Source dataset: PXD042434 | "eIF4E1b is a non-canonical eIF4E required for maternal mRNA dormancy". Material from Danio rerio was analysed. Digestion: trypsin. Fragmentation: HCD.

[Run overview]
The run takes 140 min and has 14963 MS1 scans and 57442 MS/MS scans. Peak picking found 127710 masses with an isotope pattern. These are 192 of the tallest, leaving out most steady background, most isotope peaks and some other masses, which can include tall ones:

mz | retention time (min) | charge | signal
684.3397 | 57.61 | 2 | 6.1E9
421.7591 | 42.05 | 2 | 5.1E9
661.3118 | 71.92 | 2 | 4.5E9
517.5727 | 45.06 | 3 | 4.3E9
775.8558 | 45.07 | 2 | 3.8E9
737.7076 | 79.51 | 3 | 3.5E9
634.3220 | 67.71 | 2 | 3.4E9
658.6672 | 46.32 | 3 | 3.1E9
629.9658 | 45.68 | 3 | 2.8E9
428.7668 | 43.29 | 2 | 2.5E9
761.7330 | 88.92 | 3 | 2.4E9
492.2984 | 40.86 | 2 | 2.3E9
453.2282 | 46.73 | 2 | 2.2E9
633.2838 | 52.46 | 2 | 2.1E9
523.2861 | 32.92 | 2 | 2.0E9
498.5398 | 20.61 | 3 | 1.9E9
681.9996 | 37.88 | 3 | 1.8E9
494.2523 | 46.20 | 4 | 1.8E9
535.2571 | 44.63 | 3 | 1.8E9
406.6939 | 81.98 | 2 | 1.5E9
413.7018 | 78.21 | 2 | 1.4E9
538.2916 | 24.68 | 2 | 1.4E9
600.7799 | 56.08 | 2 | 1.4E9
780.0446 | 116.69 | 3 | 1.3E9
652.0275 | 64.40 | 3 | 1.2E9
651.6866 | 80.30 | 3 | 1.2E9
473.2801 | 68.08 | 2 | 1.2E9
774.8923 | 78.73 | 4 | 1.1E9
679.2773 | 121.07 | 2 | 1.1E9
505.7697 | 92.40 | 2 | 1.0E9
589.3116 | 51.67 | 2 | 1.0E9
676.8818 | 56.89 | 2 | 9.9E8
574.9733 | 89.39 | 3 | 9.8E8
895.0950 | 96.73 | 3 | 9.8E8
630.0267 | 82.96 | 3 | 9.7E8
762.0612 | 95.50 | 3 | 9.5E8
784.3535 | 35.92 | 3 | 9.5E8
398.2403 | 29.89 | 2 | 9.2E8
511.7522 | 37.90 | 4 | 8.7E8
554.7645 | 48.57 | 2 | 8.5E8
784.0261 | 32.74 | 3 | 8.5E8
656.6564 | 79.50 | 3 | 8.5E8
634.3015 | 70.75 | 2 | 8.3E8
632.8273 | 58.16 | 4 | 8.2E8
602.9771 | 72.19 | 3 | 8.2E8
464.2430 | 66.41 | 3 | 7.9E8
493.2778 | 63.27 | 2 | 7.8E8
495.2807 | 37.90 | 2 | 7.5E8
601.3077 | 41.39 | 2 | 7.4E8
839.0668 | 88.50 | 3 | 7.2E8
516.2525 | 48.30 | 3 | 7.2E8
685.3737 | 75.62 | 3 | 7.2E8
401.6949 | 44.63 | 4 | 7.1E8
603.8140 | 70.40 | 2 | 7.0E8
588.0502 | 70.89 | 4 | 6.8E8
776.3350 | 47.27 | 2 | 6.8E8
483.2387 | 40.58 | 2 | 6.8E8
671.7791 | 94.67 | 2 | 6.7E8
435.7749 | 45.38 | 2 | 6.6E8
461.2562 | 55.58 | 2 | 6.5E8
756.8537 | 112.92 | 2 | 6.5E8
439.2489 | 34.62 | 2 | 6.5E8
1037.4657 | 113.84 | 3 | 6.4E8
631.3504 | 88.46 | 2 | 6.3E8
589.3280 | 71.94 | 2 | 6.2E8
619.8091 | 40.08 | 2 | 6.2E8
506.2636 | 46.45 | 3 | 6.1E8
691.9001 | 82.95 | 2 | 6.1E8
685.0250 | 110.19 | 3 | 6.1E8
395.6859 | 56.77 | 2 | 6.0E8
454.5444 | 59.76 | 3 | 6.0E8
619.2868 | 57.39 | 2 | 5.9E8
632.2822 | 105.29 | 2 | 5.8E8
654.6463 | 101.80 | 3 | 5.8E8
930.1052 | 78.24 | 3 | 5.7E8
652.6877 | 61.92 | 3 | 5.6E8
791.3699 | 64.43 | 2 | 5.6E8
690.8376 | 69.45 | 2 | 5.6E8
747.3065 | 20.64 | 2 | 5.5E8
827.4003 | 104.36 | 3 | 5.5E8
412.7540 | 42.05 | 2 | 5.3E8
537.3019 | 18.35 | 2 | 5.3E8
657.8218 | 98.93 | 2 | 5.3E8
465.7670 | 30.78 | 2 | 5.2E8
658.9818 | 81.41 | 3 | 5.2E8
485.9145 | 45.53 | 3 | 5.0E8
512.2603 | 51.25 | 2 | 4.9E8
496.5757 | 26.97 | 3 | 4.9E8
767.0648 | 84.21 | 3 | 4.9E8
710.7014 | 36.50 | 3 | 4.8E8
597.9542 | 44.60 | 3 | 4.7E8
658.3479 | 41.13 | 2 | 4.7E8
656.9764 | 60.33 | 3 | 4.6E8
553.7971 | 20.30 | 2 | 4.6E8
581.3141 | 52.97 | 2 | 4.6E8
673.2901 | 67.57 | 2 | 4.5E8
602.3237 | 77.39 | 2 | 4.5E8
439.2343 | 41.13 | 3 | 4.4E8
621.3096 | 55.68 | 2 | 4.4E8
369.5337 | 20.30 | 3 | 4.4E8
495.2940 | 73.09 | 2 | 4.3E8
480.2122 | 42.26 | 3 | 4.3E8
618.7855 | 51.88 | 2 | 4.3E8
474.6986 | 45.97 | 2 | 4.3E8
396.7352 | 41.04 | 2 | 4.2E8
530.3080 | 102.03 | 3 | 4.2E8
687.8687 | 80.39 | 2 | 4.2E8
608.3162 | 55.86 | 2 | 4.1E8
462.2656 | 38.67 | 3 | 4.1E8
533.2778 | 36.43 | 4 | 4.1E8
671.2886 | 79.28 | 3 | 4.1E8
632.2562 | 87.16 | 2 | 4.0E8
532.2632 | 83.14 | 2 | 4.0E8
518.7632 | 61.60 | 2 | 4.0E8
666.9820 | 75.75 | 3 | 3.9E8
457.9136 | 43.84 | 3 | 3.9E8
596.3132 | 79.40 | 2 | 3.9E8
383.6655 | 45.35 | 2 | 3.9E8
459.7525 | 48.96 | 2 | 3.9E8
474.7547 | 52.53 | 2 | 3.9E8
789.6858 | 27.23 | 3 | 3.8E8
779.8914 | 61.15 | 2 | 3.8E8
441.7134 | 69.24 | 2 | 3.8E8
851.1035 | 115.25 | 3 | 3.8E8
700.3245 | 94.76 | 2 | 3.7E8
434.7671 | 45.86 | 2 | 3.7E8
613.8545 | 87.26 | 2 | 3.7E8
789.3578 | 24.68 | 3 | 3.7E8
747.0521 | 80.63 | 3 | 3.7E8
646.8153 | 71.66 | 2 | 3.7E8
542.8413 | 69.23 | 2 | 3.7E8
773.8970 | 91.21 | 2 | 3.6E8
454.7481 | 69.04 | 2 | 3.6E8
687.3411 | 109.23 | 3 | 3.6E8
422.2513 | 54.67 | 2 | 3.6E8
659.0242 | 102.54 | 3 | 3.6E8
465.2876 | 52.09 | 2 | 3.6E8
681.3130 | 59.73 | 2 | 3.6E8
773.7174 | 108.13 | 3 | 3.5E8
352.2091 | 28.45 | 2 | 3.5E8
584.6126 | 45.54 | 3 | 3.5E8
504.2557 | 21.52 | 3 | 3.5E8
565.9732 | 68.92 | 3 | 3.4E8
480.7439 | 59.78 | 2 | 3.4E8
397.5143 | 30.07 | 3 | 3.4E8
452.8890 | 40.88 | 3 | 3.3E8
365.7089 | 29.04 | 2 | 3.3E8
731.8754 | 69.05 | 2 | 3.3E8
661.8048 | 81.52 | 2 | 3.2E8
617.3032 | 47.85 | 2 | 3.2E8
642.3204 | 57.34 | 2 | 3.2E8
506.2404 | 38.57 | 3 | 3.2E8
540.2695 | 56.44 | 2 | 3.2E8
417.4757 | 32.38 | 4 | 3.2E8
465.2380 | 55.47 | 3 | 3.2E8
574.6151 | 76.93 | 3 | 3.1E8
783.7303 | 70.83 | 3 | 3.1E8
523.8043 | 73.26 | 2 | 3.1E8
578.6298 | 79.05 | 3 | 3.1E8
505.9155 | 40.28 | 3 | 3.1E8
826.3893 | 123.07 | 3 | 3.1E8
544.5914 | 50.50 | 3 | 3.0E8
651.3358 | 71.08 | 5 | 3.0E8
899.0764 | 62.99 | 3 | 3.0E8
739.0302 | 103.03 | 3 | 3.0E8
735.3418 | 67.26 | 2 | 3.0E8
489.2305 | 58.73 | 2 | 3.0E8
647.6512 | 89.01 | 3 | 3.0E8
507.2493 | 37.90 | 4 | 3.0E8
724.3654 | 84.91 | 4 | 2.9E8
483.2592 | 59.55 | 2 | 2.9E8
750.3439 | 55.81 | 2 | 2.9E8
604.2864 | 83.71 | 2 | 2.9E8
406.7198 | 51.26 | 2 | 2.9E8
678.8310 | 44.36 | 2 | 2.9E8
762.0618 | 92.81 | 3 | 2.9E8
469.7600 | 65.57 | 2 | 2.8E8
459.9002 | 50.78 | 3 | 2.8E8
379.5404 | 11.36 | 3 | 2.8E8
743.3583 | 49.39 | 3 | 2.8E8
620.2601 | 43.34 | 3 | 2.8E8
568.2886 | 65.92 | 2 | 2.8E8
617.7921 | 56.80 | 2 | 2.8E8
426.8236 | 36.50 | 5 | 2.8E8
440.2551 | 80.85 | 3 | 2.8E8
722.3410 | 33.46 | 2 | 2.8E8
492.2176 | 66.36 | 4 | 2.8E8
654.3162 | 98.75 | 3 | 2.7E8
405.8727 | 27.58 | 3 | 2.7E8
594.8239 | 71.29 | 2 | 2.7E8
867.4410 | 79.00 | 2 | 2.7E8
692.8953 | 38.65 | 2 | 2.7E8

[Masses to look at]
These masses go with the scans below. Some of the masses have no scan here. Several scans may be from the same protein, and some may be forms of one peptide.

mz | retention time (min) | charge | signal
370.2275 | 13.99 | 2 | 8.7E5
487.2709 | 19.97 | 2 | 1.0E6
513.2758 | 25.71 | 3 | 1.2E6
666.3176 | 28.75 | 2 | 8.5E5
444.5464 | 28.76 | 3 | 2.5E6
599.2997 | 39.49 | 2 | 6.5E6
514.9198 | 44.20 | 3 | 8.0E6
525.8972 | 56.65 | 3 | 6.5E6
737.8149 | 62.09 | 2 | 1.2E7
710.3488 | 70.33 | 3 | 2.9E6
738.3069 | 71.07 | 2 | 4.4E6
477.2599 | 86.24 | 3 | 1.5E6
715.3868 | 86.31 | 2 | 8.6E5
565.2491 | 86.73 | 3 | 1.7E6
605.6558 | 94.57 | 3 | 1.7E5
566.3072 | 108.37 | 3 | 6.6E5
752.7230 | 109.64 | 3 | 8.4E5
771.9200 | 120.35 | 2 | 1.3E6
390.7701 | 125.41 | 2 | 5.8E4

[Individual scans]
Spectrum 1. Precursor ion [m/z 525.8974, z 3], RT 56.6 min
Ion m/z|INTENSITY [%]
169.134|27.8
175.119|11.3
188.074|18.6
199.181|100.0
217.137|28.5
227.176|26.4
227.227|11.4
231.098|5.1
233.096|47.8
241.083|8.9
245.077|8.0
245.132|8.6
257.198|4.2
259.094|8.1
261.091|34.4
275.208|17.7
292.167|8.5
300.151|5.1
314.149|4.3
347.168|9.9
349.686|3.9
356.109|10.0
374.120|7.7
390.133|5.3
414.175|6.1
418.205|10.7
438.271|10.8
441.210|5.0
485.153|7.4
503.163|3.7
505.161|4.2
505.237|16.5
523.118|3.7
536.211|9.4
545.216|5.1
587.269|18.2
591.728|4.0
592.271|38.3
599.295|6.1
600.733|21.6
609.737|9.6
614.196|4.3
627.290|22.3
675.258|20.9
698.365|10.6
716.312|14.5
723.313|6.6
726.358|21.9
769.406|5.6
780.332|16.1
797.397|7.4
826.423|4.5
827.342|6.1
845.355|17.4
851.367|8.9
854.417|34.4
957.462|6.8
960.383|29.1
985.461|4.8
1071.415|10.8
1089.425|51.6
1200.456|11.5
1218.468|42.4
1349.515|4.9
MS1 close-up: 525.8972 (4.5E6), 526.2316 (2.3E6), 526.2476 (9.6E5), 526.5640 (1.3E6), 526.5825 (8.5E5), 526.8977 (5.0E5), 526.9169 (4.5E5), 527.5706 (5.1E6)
What each peak is:
275.208  y2
438.271  y3
587.269  y4
716.312  y5
845.355  y6
960.383  y7
1089.425  y8
545.216  y8(2+)
1218.468  y9
609.737  y9(2+)
1349.515  y10
675.258  y10(2+)
227.176  b2
257.198  y2-H2O
827.342  y6-H2O
414.175  y6-H2O(2+)
1071.415  y8-H2O
536.211  y8-H2O(2+)
1200.456  y9-H2O
600.733  y9-H2O(2+)
199.181  a2
217.137  internal LM-CO
231.098  internal EE-CO
233.096  internal ME-CO
241.083  internal EE-H2O
245.077  internal ED
245.132  internal LM
259.094  internal EE
261.091  internal ME
292.167  internal YK
356.109  internal EED-H2O
374.120  internal EED
390.133  internal MEE
503.163  internal EEDE
505.161  internal MEED
523.118  internal DEEC[+45.9877]
Likeliest peptide: LLMEEDEEC[+45.9877]YKK
Conf.: highly likely
Close rivals: none close

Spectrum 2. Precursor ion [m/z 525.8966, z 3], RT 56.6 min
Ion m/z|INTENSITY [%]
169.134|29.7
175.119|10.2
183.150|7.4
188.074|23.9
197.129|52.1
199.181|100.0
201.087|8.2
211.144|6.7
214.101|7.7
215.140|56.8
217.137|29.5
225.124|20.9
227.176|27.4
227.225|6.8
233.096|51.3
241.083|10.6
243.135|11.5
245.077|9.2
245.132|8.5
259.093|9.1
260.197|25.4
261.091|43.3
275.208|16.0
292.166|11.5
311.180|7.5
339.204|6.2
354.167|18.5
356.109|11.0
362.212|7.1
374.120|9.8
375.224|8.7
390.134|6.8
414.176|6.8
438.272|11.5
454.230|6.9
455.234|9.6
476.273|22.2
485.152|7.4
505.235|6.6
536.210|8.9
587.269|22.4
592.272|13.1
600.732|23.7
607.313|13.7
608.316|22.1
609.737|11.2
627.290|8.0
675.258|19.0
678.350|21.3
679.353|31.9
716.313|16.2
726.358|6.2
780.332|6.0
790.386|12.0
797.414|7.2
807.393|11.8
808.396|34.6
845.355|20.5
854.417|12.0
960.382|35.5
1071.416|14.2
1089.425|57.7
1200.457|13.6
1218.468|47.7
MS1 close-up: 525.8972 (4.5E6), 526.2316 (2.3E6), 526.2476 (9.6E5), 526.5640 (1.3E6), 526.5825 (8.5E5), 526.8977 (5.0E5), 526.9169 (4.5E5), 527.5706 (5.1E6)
Same precursor as scan 1 and at about the same time. Recurring here: scan 1's y4, y5, y6, y7, y8, y9, y9(2+) and y10(2+).
What each peak is:
275.208  y2
438.272  y3
587.269  y4
716.313  y5
845.355  y6
960.382  y7
1089.425  y8
1218.468  y9
609.737  y9(2+)
675.258  y10(2+)
227.176  b2
414.176  y6-H2O(2+)
1071.416  y8-H2O
536.210  y8-H2O(2+)
1200.457  y9-H2O
600.732  y9-H2O(2+)
199.181  a2
356.109  internal EED-H2O
374.120  internal EED
390.134  internal MEE
Likeliest peptide: LLMEEDEEC[+45.9877]YKK
Conf.: highly likely
Close rivals: none close

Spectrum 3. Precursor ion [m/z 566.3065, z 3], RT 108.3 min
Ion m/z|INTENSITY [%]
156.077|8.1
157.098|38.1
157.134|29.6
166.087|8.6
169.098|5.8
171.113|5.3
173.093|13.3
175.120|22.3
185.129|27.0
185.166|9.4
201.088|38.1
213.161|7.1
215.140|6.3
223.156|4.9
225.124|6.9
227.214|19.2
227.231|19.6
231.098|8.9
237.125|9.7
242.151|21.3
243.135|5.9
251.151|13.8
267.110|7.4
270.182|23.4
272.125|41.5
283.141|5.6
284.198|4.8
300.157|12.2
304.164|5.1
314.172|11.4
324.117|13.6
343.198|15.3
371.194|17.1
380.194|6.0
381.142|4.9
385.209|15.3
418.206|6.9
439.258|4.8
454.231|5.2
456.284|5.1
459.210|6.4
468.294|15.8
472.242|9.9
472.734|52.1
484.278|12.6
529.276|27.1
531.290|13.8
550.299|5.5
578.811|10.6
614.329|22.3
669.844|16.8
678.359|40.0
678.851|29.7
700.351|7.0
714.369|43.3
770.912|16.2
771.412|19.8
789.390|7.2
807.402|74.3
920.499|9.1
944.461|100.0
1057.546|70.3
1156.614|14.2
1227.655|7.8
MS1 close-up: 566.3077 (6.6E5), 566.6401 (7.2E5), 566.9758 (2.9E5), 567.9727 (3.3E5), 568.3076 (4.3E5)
What each peak is:
175.120  y1
304.164  y2
418.206  y3
531.290  y4
678.359  y5
807.402  y6
944.461  y7
472.734  y7(2+)
1057.546  y8
529.276  y8(2+)
1156.614  y9
578.811  y9(2+)
1227.655  y10
614.329  y10(2+)
678.851  y11(2+)
714.369  y12(2+)
770.912  y13(2+)
157.098  b2
270.182  b3
789.390  y6-H2O
669.844  y11-H2O(2+)
157.134  internal LA-CO
171.113  internal AV
173.093  internal AE-CO
185.129  internal LA
185.166  internal VL-CO
201.088  internal AE
213.161  internal VL
223.156  internal LH-CO
251.151  internal LH
267.110  internal HE
272.125  internal AEA
284.198  internal VLA
300.157  internal EAV
314.172  internal LAE
371.194  internal AEAV
380.194  internal LHE
385.209  internal LAEA
771.412  y13(2+)+i
Likeliest peptide: GVLAEAVLHEFLNER
Conf.: almost certain
Close rivals: none close

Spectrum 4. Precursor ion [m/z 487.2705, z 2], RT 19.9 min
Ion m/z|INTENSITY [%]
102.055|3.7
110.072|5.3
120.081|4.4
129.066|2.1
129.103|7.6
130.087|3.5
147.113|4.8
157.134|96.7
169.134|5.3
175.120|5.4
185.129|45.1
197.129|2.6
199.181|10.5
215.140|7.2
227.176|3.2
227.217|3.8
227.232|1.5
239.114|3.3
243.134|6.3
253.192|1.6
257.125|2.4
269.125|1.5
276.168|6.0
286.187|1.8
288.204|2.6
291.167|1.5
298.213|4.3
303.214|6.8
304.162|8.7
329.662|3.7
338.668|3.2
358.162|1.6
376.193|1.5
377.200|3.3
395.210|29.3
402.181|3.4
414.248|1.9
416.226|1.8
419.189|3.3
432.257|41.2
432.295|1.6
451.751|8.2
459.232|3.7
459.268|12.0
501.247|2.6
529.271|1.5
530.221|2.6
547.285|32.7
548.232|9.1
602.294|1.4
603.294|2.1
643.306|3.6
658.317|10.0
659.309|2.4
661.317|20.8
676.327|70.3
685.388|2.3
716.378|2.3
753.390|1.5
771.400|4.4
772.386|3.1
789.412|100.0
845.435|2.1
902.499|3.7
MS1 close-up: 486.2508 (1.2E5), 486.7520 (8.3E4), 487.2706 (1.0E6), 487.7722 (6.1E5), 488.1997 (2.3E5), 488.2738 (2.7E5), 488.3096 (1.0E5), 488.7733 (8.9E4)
What each peak is:
147.113  y1
303.214  y2
432.257  y3
547.285  y4
676.327  y5
338.668  y5(2+)
789.412  y6
395.210  y6(2+)
902.499  y7
451.751  y7(2+)
185.129  b2
298.213  b3
129.103  y1-H2O
130.087  y1-NH3
286.187  y2-NH3
414.248  y3-H2O
529.271  y4-H2O
658.317  y5-H2O
329.662  y5-H2O(2+)
771.400  y6-H2O
772.386  y6-NH3
157.134  a2
199.181  internal LL-CO
215.140  internal LE-CO
227.176  internal LL
243.134  internal LE
358.162  internal LED
530.221  internal EDER
102.055  Imm-E
Likeliest peptide: ALLEDERK
Conf.: almost certain
Close rivals: none close

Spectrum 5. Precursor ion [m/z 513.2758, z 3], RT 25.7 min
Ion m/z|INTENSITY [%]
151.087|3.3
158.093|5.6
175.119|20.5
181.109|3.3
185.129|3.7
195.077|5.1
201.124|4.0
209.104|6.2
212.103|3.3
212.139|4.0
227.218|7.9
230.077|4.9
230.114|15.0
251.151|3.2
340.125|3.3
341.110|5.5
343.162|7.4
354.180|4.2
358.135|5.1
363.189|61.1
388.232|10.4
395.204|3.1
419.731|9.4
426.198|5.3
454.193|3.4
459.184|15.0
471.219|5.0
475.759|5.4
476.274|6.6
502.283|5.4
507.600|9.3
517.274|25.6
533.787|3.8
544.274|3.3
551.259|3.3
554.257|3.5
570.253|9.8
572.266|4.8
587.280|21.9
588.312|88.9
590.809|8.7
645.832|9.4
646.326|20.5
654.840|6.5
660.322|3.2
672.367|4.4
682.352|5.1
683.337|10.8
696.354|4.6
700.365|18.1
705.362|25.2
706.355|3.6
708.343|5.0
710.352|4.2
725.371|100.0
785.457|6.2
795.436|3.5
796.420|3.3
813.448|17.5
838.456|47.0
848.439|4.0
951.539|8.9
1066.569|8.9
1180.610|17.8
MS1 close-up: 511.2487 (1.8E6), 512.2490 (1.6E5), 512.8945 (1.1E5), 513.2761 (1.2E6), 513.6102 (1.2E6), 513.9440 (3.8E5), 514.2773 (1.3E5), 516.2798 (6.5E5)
What each peak is:
175.119  y1
388.232  y3
517.274  y4
588.312  y5
725.371  y6
363.189  y6(2+)
838.456  y7
419.731  y7(2+)
951.539  y8
476.274  y8(2+)
1066.569  y9
533.787  y9(2+)
1180.610  y10
590.809  y10(2+)
654.840  y11(2+)
705.362  y12(2+)
587.280  b5
700.365  b6
813.448  b7
475.759  b8(2+)
682.352  b12(2+)
158.093  y1-NH3
708.343  y6-NH3
354.180  y6-H2O(2+)
645.832  y11-H2O(2+)
646.326  y11-NH3(2+)
696.354  y12-H2O(2+)
212.139  b2-H2O
570.253  b5-NH3
683.337  b6-NH3
795.436  b7-H2O
796.420  b7-NH3
672.367  a6
785.457  a7
507.600  precursor-NH3(3+)
181.109  internal HA-CO
209.104  internal HA
212.103  internal TQ-H2O
230.077  internal ND
230.114  internal TQ
251.151  internal IH
343.162  internal NDI
358.135  internal QND
459.184  internal TQND
471.219  internal QNDI
Likeliest peptide: KTQNDIIHAENVR
Conf.: almost certain
Close rivals: none close

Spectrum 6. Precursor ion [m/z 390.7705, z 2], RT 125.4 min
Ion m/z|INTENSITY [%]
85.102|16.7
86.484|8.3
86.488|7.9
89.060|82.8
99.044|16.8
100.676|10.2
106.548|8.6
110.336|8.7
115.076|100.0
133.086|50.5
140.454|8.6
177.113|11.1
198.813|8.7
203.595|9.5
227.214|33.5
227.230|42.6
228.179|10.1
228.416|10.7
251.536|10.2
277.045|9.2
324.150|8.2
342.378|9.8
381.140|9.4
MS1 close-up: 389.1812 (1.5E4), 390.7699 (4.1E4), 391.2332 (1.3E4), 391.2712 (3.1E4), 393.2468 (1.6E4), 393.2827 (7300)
What each peak is: none
Likeliest peptide: no reliable match

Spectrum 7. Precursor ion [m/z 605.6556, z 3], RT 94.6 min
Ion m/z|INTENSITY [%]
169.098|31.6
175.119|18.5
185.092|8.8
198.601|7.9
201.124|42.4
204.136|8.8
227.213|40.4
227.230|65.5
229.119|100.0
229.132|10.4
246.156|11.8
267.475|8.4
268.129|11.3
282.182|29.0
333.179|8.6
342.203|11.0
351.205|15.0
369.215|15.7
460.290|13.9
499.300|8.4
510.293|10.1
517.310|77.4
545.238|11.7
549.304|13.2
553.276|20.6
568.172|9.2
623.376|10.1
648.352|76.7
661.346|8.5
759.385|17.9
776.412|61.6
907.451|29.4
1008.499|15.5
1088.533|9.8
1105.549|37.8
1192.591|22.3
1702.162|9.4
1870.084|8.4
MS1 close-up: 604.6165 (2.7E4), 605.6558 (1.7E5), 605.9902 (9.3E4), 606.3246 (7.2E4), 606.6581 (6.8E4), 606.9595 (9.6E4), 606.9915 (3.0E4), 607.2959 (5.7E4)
What each peak is:
175.119  y1
246.156  y2
460.290  y4
517.310  y5
648.352  y6
776.412  y7
907.451  y8
1008.499  y9
1105.549  y10
553.276  y10(2+)
1192.591  y11
229.119  b2
342.203  b3
510.293  b5
623.376  b6
229.132  y2-NH3
499.300  y5-H2O
759.385  y7-NH3
1088.533  y10-NH3
201.124  a2
169.098  internal PA
185.092  internal SP
282.182  internal LPA
369.215  internal PALS
Likeliest peptide: VELPALSPTMQMGTIAR
Conf.: almost certain
Close rivals: none close

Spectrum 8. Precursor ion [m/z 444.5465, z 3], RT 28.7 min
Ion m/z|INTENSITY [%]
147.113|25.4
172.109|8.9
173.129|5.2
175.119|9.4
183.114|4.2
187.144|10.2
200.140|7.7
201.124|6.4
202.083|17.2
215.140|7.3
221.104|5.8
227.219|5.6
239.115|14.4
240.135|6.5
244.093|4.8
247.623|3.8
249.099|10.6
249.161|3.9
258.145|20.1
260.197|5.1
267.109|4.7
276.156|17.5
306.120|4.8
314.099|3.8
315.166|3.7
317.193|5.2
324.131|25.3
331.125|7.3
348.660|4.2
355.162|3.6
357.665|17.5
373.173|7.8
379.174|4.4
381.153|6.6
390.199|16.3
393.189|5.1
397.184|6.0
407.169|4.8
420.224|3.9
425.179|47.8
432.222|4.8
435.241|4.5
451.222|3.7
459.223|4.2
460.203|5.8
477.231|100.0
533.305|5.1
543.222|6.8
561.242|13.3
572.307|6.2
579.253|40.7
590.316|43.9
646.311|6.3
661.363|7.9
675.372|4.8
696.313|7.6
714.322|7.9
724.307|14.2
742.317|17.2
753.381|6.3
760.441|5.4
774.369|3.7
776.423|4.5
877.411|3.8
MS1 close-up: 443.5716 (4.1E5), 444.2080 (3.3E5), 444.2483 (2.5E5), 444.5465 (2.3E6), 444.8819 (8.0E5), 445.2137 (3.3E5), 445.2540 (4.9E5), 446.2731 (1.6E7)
What each peak is:
147.113  y1
276.156  y2
390.199  y3
477.231  y4
590.316  y5
753.381  y6
324.131  b3
425.179  b4
579.253  b6
742.317  b7
258.145  y2-H2O
373.173  y3-NH3
459.223  y4-H2O
460.203  y4-NH3
572.307  y5-H2O
306.120  b3-H2O
407.169  b4-H2O
561.242  b6-H2O
724.307  b7-H2O
397.184  a4
714.322  a7
173.129  internal LS-CO
183.114  internal LS-H2O
201.124  internal LS
202.083  internal SN
221.104  internal HT-H2O
239.115  internal HT
244.093  internal NE
315.166  internal LSN
331.125  internal SNE
393.189  internal HTPG
Likeliest peptide: DAHTPGYLSNEK
Conf.: almost certain
Close rivals: none close

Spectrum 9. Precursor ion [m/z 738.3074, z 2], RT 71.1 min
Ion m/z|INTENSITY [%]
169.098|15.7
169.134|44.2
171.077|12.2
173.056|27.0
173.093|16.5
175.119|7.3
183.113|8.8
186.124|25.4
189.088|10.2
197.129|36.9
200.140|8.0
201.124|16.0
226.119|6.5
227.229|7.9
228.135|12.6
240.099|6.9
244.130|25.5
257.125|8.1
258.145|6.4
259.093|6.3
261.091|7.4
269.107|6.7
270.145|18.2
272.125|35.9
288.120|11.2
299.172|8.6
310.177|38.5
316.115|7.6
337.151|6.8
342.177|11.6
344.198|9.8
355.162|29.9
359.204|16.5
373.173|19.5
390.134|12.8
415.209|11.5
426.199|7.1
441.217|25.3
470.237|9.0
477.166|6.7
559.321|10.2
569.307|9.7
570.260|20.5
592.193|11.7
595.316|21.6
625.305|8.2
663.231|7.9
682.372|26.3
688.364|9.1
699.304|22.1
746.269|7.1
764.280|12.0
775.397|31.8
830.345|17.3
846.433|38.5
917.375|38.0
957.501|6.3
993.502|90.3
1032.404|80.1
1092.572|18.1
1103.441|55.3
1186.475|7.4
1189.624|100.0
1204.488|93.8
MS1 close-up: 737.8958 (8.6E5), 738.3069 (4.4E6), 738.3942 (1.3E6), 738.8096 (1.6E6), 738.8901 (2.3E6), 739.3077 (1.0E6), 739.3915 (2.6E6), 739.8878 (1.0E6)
What each peak is:
310.177  y2
441.217  y3
570.260  y4
699.304  y5
830.345  y6
917.375  y7
1032.404  y8
1103.441  y9
1204.488  y10
173.056  b2
272.125  b3
373.173  b4
1186.475  y10-H2O
355.162  b4-H2O
426.199  b5-H2O
244.130  a3
173.093  internal TA
183.113  internal VT-H2O
201.124  internal VT
258.145  internal GVT
259.093  internal EE
261.091  internal ME
288.120  internal TAD
390.134  internal MEE
477.166  internal SMEE
Likeliest peptide: N[Deamidated]GVTADSMEEMYK
Conf.: almost certain
Close rivals: none close

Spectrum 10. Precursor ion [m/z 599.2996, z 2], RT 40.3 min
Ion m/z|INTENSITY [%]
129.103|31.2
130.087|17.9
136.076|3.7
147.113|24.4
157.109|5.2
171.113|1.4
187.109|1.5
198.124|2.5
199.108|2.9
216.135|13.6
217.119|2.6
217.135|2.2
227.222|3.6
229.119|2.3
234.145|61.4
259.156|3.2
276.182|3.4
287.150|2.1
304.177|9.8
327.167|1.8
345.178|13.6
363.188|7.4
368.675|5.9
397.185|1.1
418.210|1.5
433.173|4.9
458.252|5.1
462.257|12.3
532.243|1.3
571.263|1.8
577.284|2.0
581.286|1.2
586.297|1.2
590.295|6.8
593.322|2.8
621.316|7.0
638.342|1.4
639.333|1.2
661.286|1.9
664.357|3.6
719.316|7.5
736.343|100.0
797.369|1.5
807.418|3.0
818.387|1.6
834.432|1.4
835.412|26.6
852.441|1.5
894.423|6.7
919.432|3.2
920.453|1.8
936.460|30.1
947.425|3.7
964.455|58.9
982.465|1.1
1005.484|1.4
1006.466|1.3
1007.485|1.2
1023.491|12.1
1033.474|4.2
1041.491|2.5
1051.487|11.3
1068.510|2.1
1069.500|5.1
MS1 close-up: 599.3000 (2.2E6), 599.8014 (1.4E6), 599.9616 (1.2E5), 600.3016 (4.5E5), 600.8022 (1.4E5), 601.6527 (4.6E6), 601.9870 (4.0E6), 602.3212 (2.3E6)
What each peak is:
147.113  y1
234.145  y2
363.188  y3
462.257  y4
577.284  y5
797.369  y7
894.423  y8
1041.491  y9
304.177  b2
458.252  b4
621.316  b5
736.343  b6
368.675  b6(2+)
835.412  b7
418.210  b7(2+)
964.455  b8
1051.487  b9
129.103  y1-H2O
130.087  y1-NH3
216.135  y2-H2O
217.119  y2-NH3
345.178  y3-H2O
287.150  b2-NH3
719.316  b6-NH3
818.387  b7-NH3
947.425  b8-NH3
1033.474  b9-H2O
276.182  a2
593.322  a5
807.418  a7
936.460  a8
1023.491  a9
590.295  precursor-H2O(2+)
229.119  internal VE
433.173  internal PGYD
532.243  internal PGYDV
661.286  internal PGYDVE
136.076  Imm-Y
Likeliest peptide: RFPGYDVESK
Conf.: almost certain
Close rivals: none close

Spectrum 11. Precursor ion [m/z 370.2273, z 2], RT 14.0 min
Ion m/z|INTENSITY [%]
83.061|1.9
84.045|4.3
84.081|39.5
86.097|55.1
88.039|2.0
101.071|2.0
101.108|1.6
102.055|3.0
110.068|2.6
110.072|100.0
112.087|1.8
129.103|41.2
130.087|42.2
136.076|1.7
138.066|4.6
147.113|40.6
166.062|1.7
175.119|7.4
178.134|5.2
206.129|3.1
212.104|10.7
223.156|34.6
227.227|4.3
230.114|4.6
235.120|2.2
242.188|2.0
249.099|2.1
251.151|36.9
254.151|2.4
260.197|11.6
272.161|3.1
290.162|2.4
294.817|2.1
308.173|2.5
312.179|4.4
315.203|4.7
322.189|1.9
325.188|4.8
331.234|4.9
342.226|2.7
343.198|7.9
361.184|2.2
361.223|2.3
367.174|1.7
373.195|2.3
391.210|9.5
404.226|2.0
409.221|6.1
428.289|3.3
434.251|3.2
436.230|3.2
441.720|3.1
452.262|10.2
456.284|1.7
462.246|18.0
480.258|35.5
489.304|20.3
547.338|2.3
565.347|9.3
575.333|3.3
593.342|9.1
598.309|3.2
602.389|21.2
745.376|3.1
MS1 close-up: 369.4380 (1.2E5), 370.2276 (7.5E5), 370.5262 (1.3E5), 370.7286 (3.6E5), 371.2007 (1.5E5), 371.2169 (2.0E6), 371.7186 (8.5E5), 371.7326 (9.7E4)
What each peak is:
147.113  y1
260.197  y2
331.234  y3
489.304  y5
602.389  y6
251.151  b2
308.173  b3
409.221  b4
480.258  b5
593.342  b6
129.103  y1-H2O
130.087  y1-NH3
242.188  y2-H2O
290.162  b3-H2O
391.210  b4-H2O
462.246  b5-H2O
575.333  b6-H2O
223.156  a2
452.262  a5
565.347  a6
361.223  precursor-H2O(2+)
212.104  internal GTA-H2O
230.114  internal GTA
254.151  internal LGT-H2O
272.161  internal LGT
343.198  internal LGTA
84.081  Imm-K-NH3
86.097  Imm-L/I
101.108  Imm-K
110.072  Imm-H
Likeliest peptide: HLGTALK
Conf.: almost certain
Close rivals: none close

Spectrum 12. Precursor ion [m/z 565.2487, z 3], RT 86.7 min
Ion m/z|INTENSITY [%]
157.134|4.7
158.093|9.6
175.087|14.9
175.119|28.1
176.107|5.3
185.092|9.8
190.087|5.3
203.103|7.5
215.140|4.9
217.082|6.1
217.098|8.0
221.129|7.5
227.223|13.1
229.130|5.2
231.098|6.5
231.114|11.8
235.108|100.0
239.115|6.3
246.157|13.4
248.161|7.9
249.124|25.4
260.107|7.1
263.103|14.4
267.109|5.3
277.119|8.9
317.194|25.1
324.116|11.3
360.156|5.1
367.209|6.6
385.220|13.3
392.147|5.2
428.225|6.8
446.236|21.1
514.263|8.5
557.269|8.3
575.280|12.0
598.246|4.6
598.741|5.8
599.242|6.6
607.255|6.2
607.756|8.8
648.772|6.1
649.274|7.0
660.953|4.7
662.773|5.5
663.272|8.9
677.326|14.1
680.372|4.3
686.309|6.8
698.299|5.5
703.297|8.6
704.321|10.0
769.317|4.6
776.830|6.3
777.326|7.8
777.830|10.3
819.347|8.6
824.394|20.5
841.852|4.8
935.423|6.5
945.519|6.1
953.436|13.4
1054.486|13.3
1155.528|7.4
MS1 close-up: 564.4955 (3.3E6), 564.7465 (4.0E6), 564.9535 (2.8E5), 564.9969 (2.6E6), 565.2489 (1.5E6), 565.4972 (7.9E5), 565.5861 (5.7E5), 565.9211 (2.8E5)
What each peak is:
248.161  y2
385.220  y3
514.263  y4
677.326  y5
824.394  y6
953.436  y7
1054.486  y8
1155.528  y9
263.103  b2
392.147  b3
367.209  y3-H2O
249.124  y4-NH3(2+)
935.423  y7-H2O
235.108  a2
Likeliest peptide: DFEFTTEFYEHTK
Conf.: highly likely
Close rivals: none close

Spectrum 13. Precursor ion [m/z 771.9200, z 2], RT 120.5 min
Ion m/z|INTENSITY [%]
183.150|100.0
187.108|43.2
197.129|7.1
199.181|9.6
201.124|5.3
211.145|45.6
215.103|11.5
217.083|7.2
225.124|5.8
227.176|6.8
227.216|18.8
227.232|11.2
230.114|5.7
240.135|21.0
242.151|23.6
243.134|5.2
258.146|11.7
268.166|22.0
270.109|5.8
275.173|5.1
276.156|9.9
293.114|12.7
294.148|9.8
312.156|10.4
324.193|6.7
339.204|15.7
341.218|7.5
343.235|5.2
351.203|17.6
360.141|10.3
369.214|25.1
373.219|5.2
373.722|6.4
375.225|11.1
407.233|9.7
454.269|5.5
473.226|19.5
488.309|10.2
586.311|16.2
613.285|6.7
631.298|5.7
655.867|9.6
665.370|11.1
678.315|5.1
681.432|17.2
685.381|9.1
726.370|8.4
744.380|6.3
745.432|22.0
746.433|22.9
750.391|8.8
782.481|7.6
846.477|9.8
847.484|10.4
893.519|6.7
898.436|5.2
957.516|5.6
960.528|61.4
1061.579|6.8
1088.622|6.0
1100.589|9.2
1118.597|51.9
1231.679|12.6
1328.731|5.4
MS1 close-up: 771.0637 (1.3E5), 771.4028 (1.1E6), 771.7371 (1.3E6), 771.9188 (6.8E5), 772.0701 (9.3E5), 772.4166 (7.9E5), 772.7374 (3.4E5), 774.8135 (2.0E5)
What each peak is:
276.156  y2
375.225  y3
488.309  y4
750.391  y6
960.528  y8
1061.579  y9
1118.597  y10
1231.679  y11
1328.731  y12
215.103  b2
312.156  b3
258.146  y2-H2O
1100.589  y10-H2O
655.867  y12-H2O(2+)
294.148  b3-H2O
407.233  b4-H2O
187.108  a2
268.166  internal PLG
360.141  internal PLC[+45.9877]
369.214  internal PLGT
473.226  internal PLC[+45.9877]I
586.311  internal PLC[+45.9877]II
685.381  internal PLC[+45.9877]IIV
Likeliest peptide: DVPLGTPLC[+45.9877]IIVEK
Conf.: highly likely
Close rivals: none close

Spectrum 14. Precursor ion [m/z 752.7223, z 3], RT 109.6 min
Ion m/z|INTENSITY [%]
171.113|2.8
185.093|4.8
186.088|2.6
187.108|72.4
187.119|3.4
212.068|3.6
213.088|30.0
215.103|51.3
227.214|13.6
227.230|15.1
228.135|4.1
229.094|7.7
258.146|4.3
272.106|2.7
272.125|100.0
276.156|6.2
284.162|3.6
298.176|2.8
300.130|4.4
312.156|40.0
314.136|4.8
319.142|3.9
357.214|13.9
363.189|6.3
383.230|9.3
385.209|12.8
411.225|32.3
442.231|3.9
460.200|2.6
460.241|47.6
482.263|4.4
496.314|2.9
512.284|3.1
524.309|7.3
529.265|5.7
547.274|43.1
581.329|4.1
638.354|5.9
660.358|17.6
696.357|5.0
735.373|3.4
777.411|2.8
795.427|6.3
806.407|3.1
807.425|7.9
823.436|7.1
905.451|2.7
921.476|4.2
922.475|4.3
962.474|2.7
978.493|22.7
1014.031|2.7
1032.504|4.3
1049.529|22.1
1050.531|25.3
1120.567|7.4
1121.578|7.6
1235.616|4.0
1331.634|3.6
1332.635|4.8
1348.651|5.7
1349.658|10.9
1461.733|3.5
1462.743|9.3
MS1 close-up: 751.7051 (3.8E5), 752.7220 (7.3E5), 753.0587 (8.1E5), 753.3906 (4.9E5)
What each peak is:
276.156  y2
363.189  y3
460.241  y4
547.274  y5
660.358  y6
807.425  y7
921.476  y8
978.493  y9
1049.529  y10
1120.567  y11
1348.651  y13
1461.733  y14
215.103  b2
272.125  b3
385.209  b4
482.263  b5
696.357  b7
795.427  b8
258.146  y2-H2O
442.231  y4-H2O
529.265  y5-H2O
1032.504  y10-NH3
1331.634  y13-NH3
777.411  b8-H2O
187.108  a2
357.214  a4
171.113  internal GL
185.093  internal SP
186.088  internal NA
213.088  internal PD
228.135  internal IN
229.094  internal NN
298.176  internal ISP
300.130  internal NNA
312.156  internal PDV
314.136  internal PSE
319.142  internal GNF
411.225  internal PDVV
524.309  internal PDVVI
638.354  internal PDVVIN
922.475  y8+i
1050.531  y10+i
1121.578  y11+i
1332.635  y13-NH3+i
Likeliest peptide: DVGLPDVVINNAAGNFISPSEK
Conf.: almost certain
Close rivals: none close

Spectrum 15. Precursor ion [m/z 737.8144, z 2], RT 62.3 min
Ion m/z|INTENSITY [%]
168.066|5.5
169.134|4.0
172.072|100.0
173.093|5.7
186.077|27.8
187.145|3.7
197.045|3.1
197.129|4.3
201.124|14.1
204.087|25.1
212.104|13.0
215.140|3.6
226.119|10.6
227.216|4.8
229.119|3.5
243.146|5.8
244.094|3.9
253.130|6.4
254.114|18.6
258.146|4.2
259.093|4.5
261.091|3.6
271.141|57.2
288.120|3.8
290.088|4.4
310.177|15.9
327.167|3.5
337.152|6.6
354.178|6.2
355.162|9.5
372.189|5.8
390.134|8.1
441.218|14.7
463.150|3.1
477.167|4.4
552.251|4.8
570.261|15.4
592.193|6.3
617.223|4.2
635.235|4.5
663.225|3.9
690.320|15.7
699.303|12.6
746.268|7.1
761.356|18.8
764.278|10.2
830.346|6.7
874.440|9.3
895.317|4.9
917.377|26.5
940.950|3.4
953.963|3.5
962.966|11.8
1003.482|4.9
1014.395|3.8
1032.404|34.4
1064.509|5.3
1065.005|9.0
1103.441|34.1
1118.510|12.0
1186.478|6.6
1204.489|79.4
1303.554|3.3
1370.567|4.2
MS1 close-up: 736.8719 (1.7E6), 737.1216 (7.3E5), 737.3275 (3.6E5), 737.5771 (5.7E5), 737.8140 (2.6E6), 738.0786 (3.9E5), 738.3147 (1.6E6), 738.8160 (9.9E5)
Compared with scan 9, this peptide measures about 0.99 Da lighter. Shared peaks include scan 9's y3, y4, y5, y6, y7, y8, y9 and y10. Moved by the same mass: scan 9's b2 to 172.072, b3 to 271.141, b4 to 372.189.
What each peak is:
310.177  y2
441.218  y3
570.261  y4
699.303  y5
830.346  y6
917.377  y7
1032.404  y8
1103.441  y9
1204.489  y10
1303.554  y11
172.072  b2
271.141  b3
372.189  b4
552.251  y4-H2O
1014.395  y8-H2O
1186.478  y10-H2O
253.130  b3-H2O
254.114  b3-NH3
354.178  b4-H2O
355.162  b4-NH3
243.146  a3
173.093  internal TA
201.124  internal VT
258.146  internal GVT
259.093  internal EE
261.091  internal ME
288.120  internal TAD
390.134  internal MEE
463.150  internal DSME
477.167  internal SMEE
Likeliest peptide: NGVTADSMEEMYK
Conf.: almost certain
Close rivals: none close

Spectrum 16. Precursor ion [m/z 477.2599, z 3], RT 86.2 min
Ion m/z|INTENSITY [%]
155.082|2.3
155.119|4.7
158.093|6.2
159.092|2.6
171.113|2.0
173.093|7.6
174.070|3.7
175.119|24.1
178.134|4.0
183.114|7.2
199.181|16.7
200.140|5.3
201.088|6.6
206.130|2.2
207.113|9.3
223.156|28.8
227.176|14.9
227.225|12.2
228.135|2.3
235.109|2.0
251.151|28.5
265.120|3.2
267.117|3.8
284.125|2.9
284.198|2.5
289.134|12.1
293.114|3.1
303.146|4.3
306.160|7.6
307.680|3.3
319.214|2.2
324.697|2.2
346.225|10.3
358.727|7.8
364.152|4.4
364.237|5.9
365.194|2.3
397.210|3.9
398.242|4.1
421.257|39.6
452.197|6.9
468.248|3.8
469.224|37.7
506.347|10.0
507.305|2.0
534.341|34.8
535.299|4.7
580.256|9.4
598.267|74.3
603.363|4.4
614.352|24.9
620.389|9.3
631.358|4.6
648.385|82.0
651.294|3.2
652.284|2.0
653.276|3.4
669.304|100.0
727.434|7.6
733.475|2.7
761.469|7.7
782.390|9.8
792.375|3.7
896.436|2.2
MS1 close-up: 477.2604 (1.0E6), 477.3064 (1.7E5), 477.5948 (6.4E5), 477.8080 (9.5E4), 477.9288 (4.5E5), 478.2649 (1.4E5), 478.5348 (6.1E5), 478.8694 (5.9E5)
What each peak is:
175.119  y1
306.160  y2
469.224  y3
598.267  y4
669.304  y5
782.390  y6
896.436  y7
251.151  b2
364.237  b3
421.257  b4
534.341  b5
648.385  b6
324.697  b6(2+)
761.469  b7
158.093  y1-NH3
289.134  y2-NH3
452.197  y3-NH3
580.256  y4-H2O
651.294  y5-H2O
652.284  y5-NH3
346.225  b3-H2O
631.358  b6-NH3
223.156  a2
506.347  a5
620.389  a6
733.475  a7
171.113  internal LG
173.093  internal AE-CO
199.181  internal IL-CO
200.140  internal LN-CO
201.088  internal AE
227.176  internal IL
228.135  internal LN
265.120  internal EY-CO
284.198  internal ILG
293.114  internal EY
364.152  internal AEY
398.242  internal LGLN
Likeliest peptide: HILGLNIAEYMR
Conf.: almost certain
Close rivals: none close

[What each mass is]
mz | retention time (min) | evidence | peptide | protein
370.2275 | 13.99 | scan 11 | HLGTALK | rps23
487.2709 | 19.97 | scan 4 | ALLEDERK | msna
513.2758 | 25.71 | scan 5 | KTQNDIIHAENVR | msna
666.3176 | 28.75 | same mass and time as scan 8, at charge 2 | DAHTPGYLSNEK | msna
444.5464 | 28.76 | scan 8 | DAHTPGYLSNEK | msna
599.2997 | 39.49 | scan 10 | RFPGYDVESK | rpl5b
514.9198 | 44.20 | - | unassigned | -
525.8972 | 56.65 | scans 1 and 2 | LLMEEDEEC[+45.9877]YKK | rpl5b
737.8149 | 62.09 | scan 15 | NGVTADSMEEMYK | rpl5b
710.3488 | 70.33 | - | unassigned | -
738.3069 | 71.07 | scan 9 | N[Deamidated]GVTADSMEEMYK | rpl5b
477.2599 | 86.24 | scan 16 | HILGLNIAEYMR | rpl5b
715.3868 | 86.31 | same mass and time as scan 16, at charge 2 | HILGLNIAEYMR | rpl5b
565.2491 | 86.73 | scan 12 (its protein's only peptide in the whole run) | DFEFTTEFYEHTK | gnas (rests on one peptide)
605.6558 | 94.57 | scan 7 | VELPALSPTMQMGTIAR | dlat
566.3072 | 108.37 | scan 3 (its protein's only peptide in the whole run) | GVLAEAVLHEFLNER | gbp1 (rests on one peptide)
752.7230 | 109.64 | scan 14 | DVGLPDVVINNAAGNFISPSEK | decr1
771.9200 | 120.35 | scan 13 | DVPLGTPLC[+45.9877]IIVEK | dlat
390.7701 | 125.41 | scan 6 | unassigned | -

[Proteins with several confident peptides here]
- Scans 1, 2, 9, 10, 15 and 16: 4 peptides of Large ribosomal subunit protein uL18 (rpl5b, Q6IQB1). These scans cover residues 179-188, 198-221 and 229-241 of its 296 residues.
- Scans 4, 5 and 8: 3 peptides of Moesin a (msna, Q66I42). These scans cover residues 140-151, 321-328 and 540-552 of its 579 residues.
- Scans 7 and 13: 2 peptides of Acetyltransferase component of pyruvate dehydrogenase complex (dlat, Q804C3). These scans cover residues 95-111 and 283-296 of its 652 residues.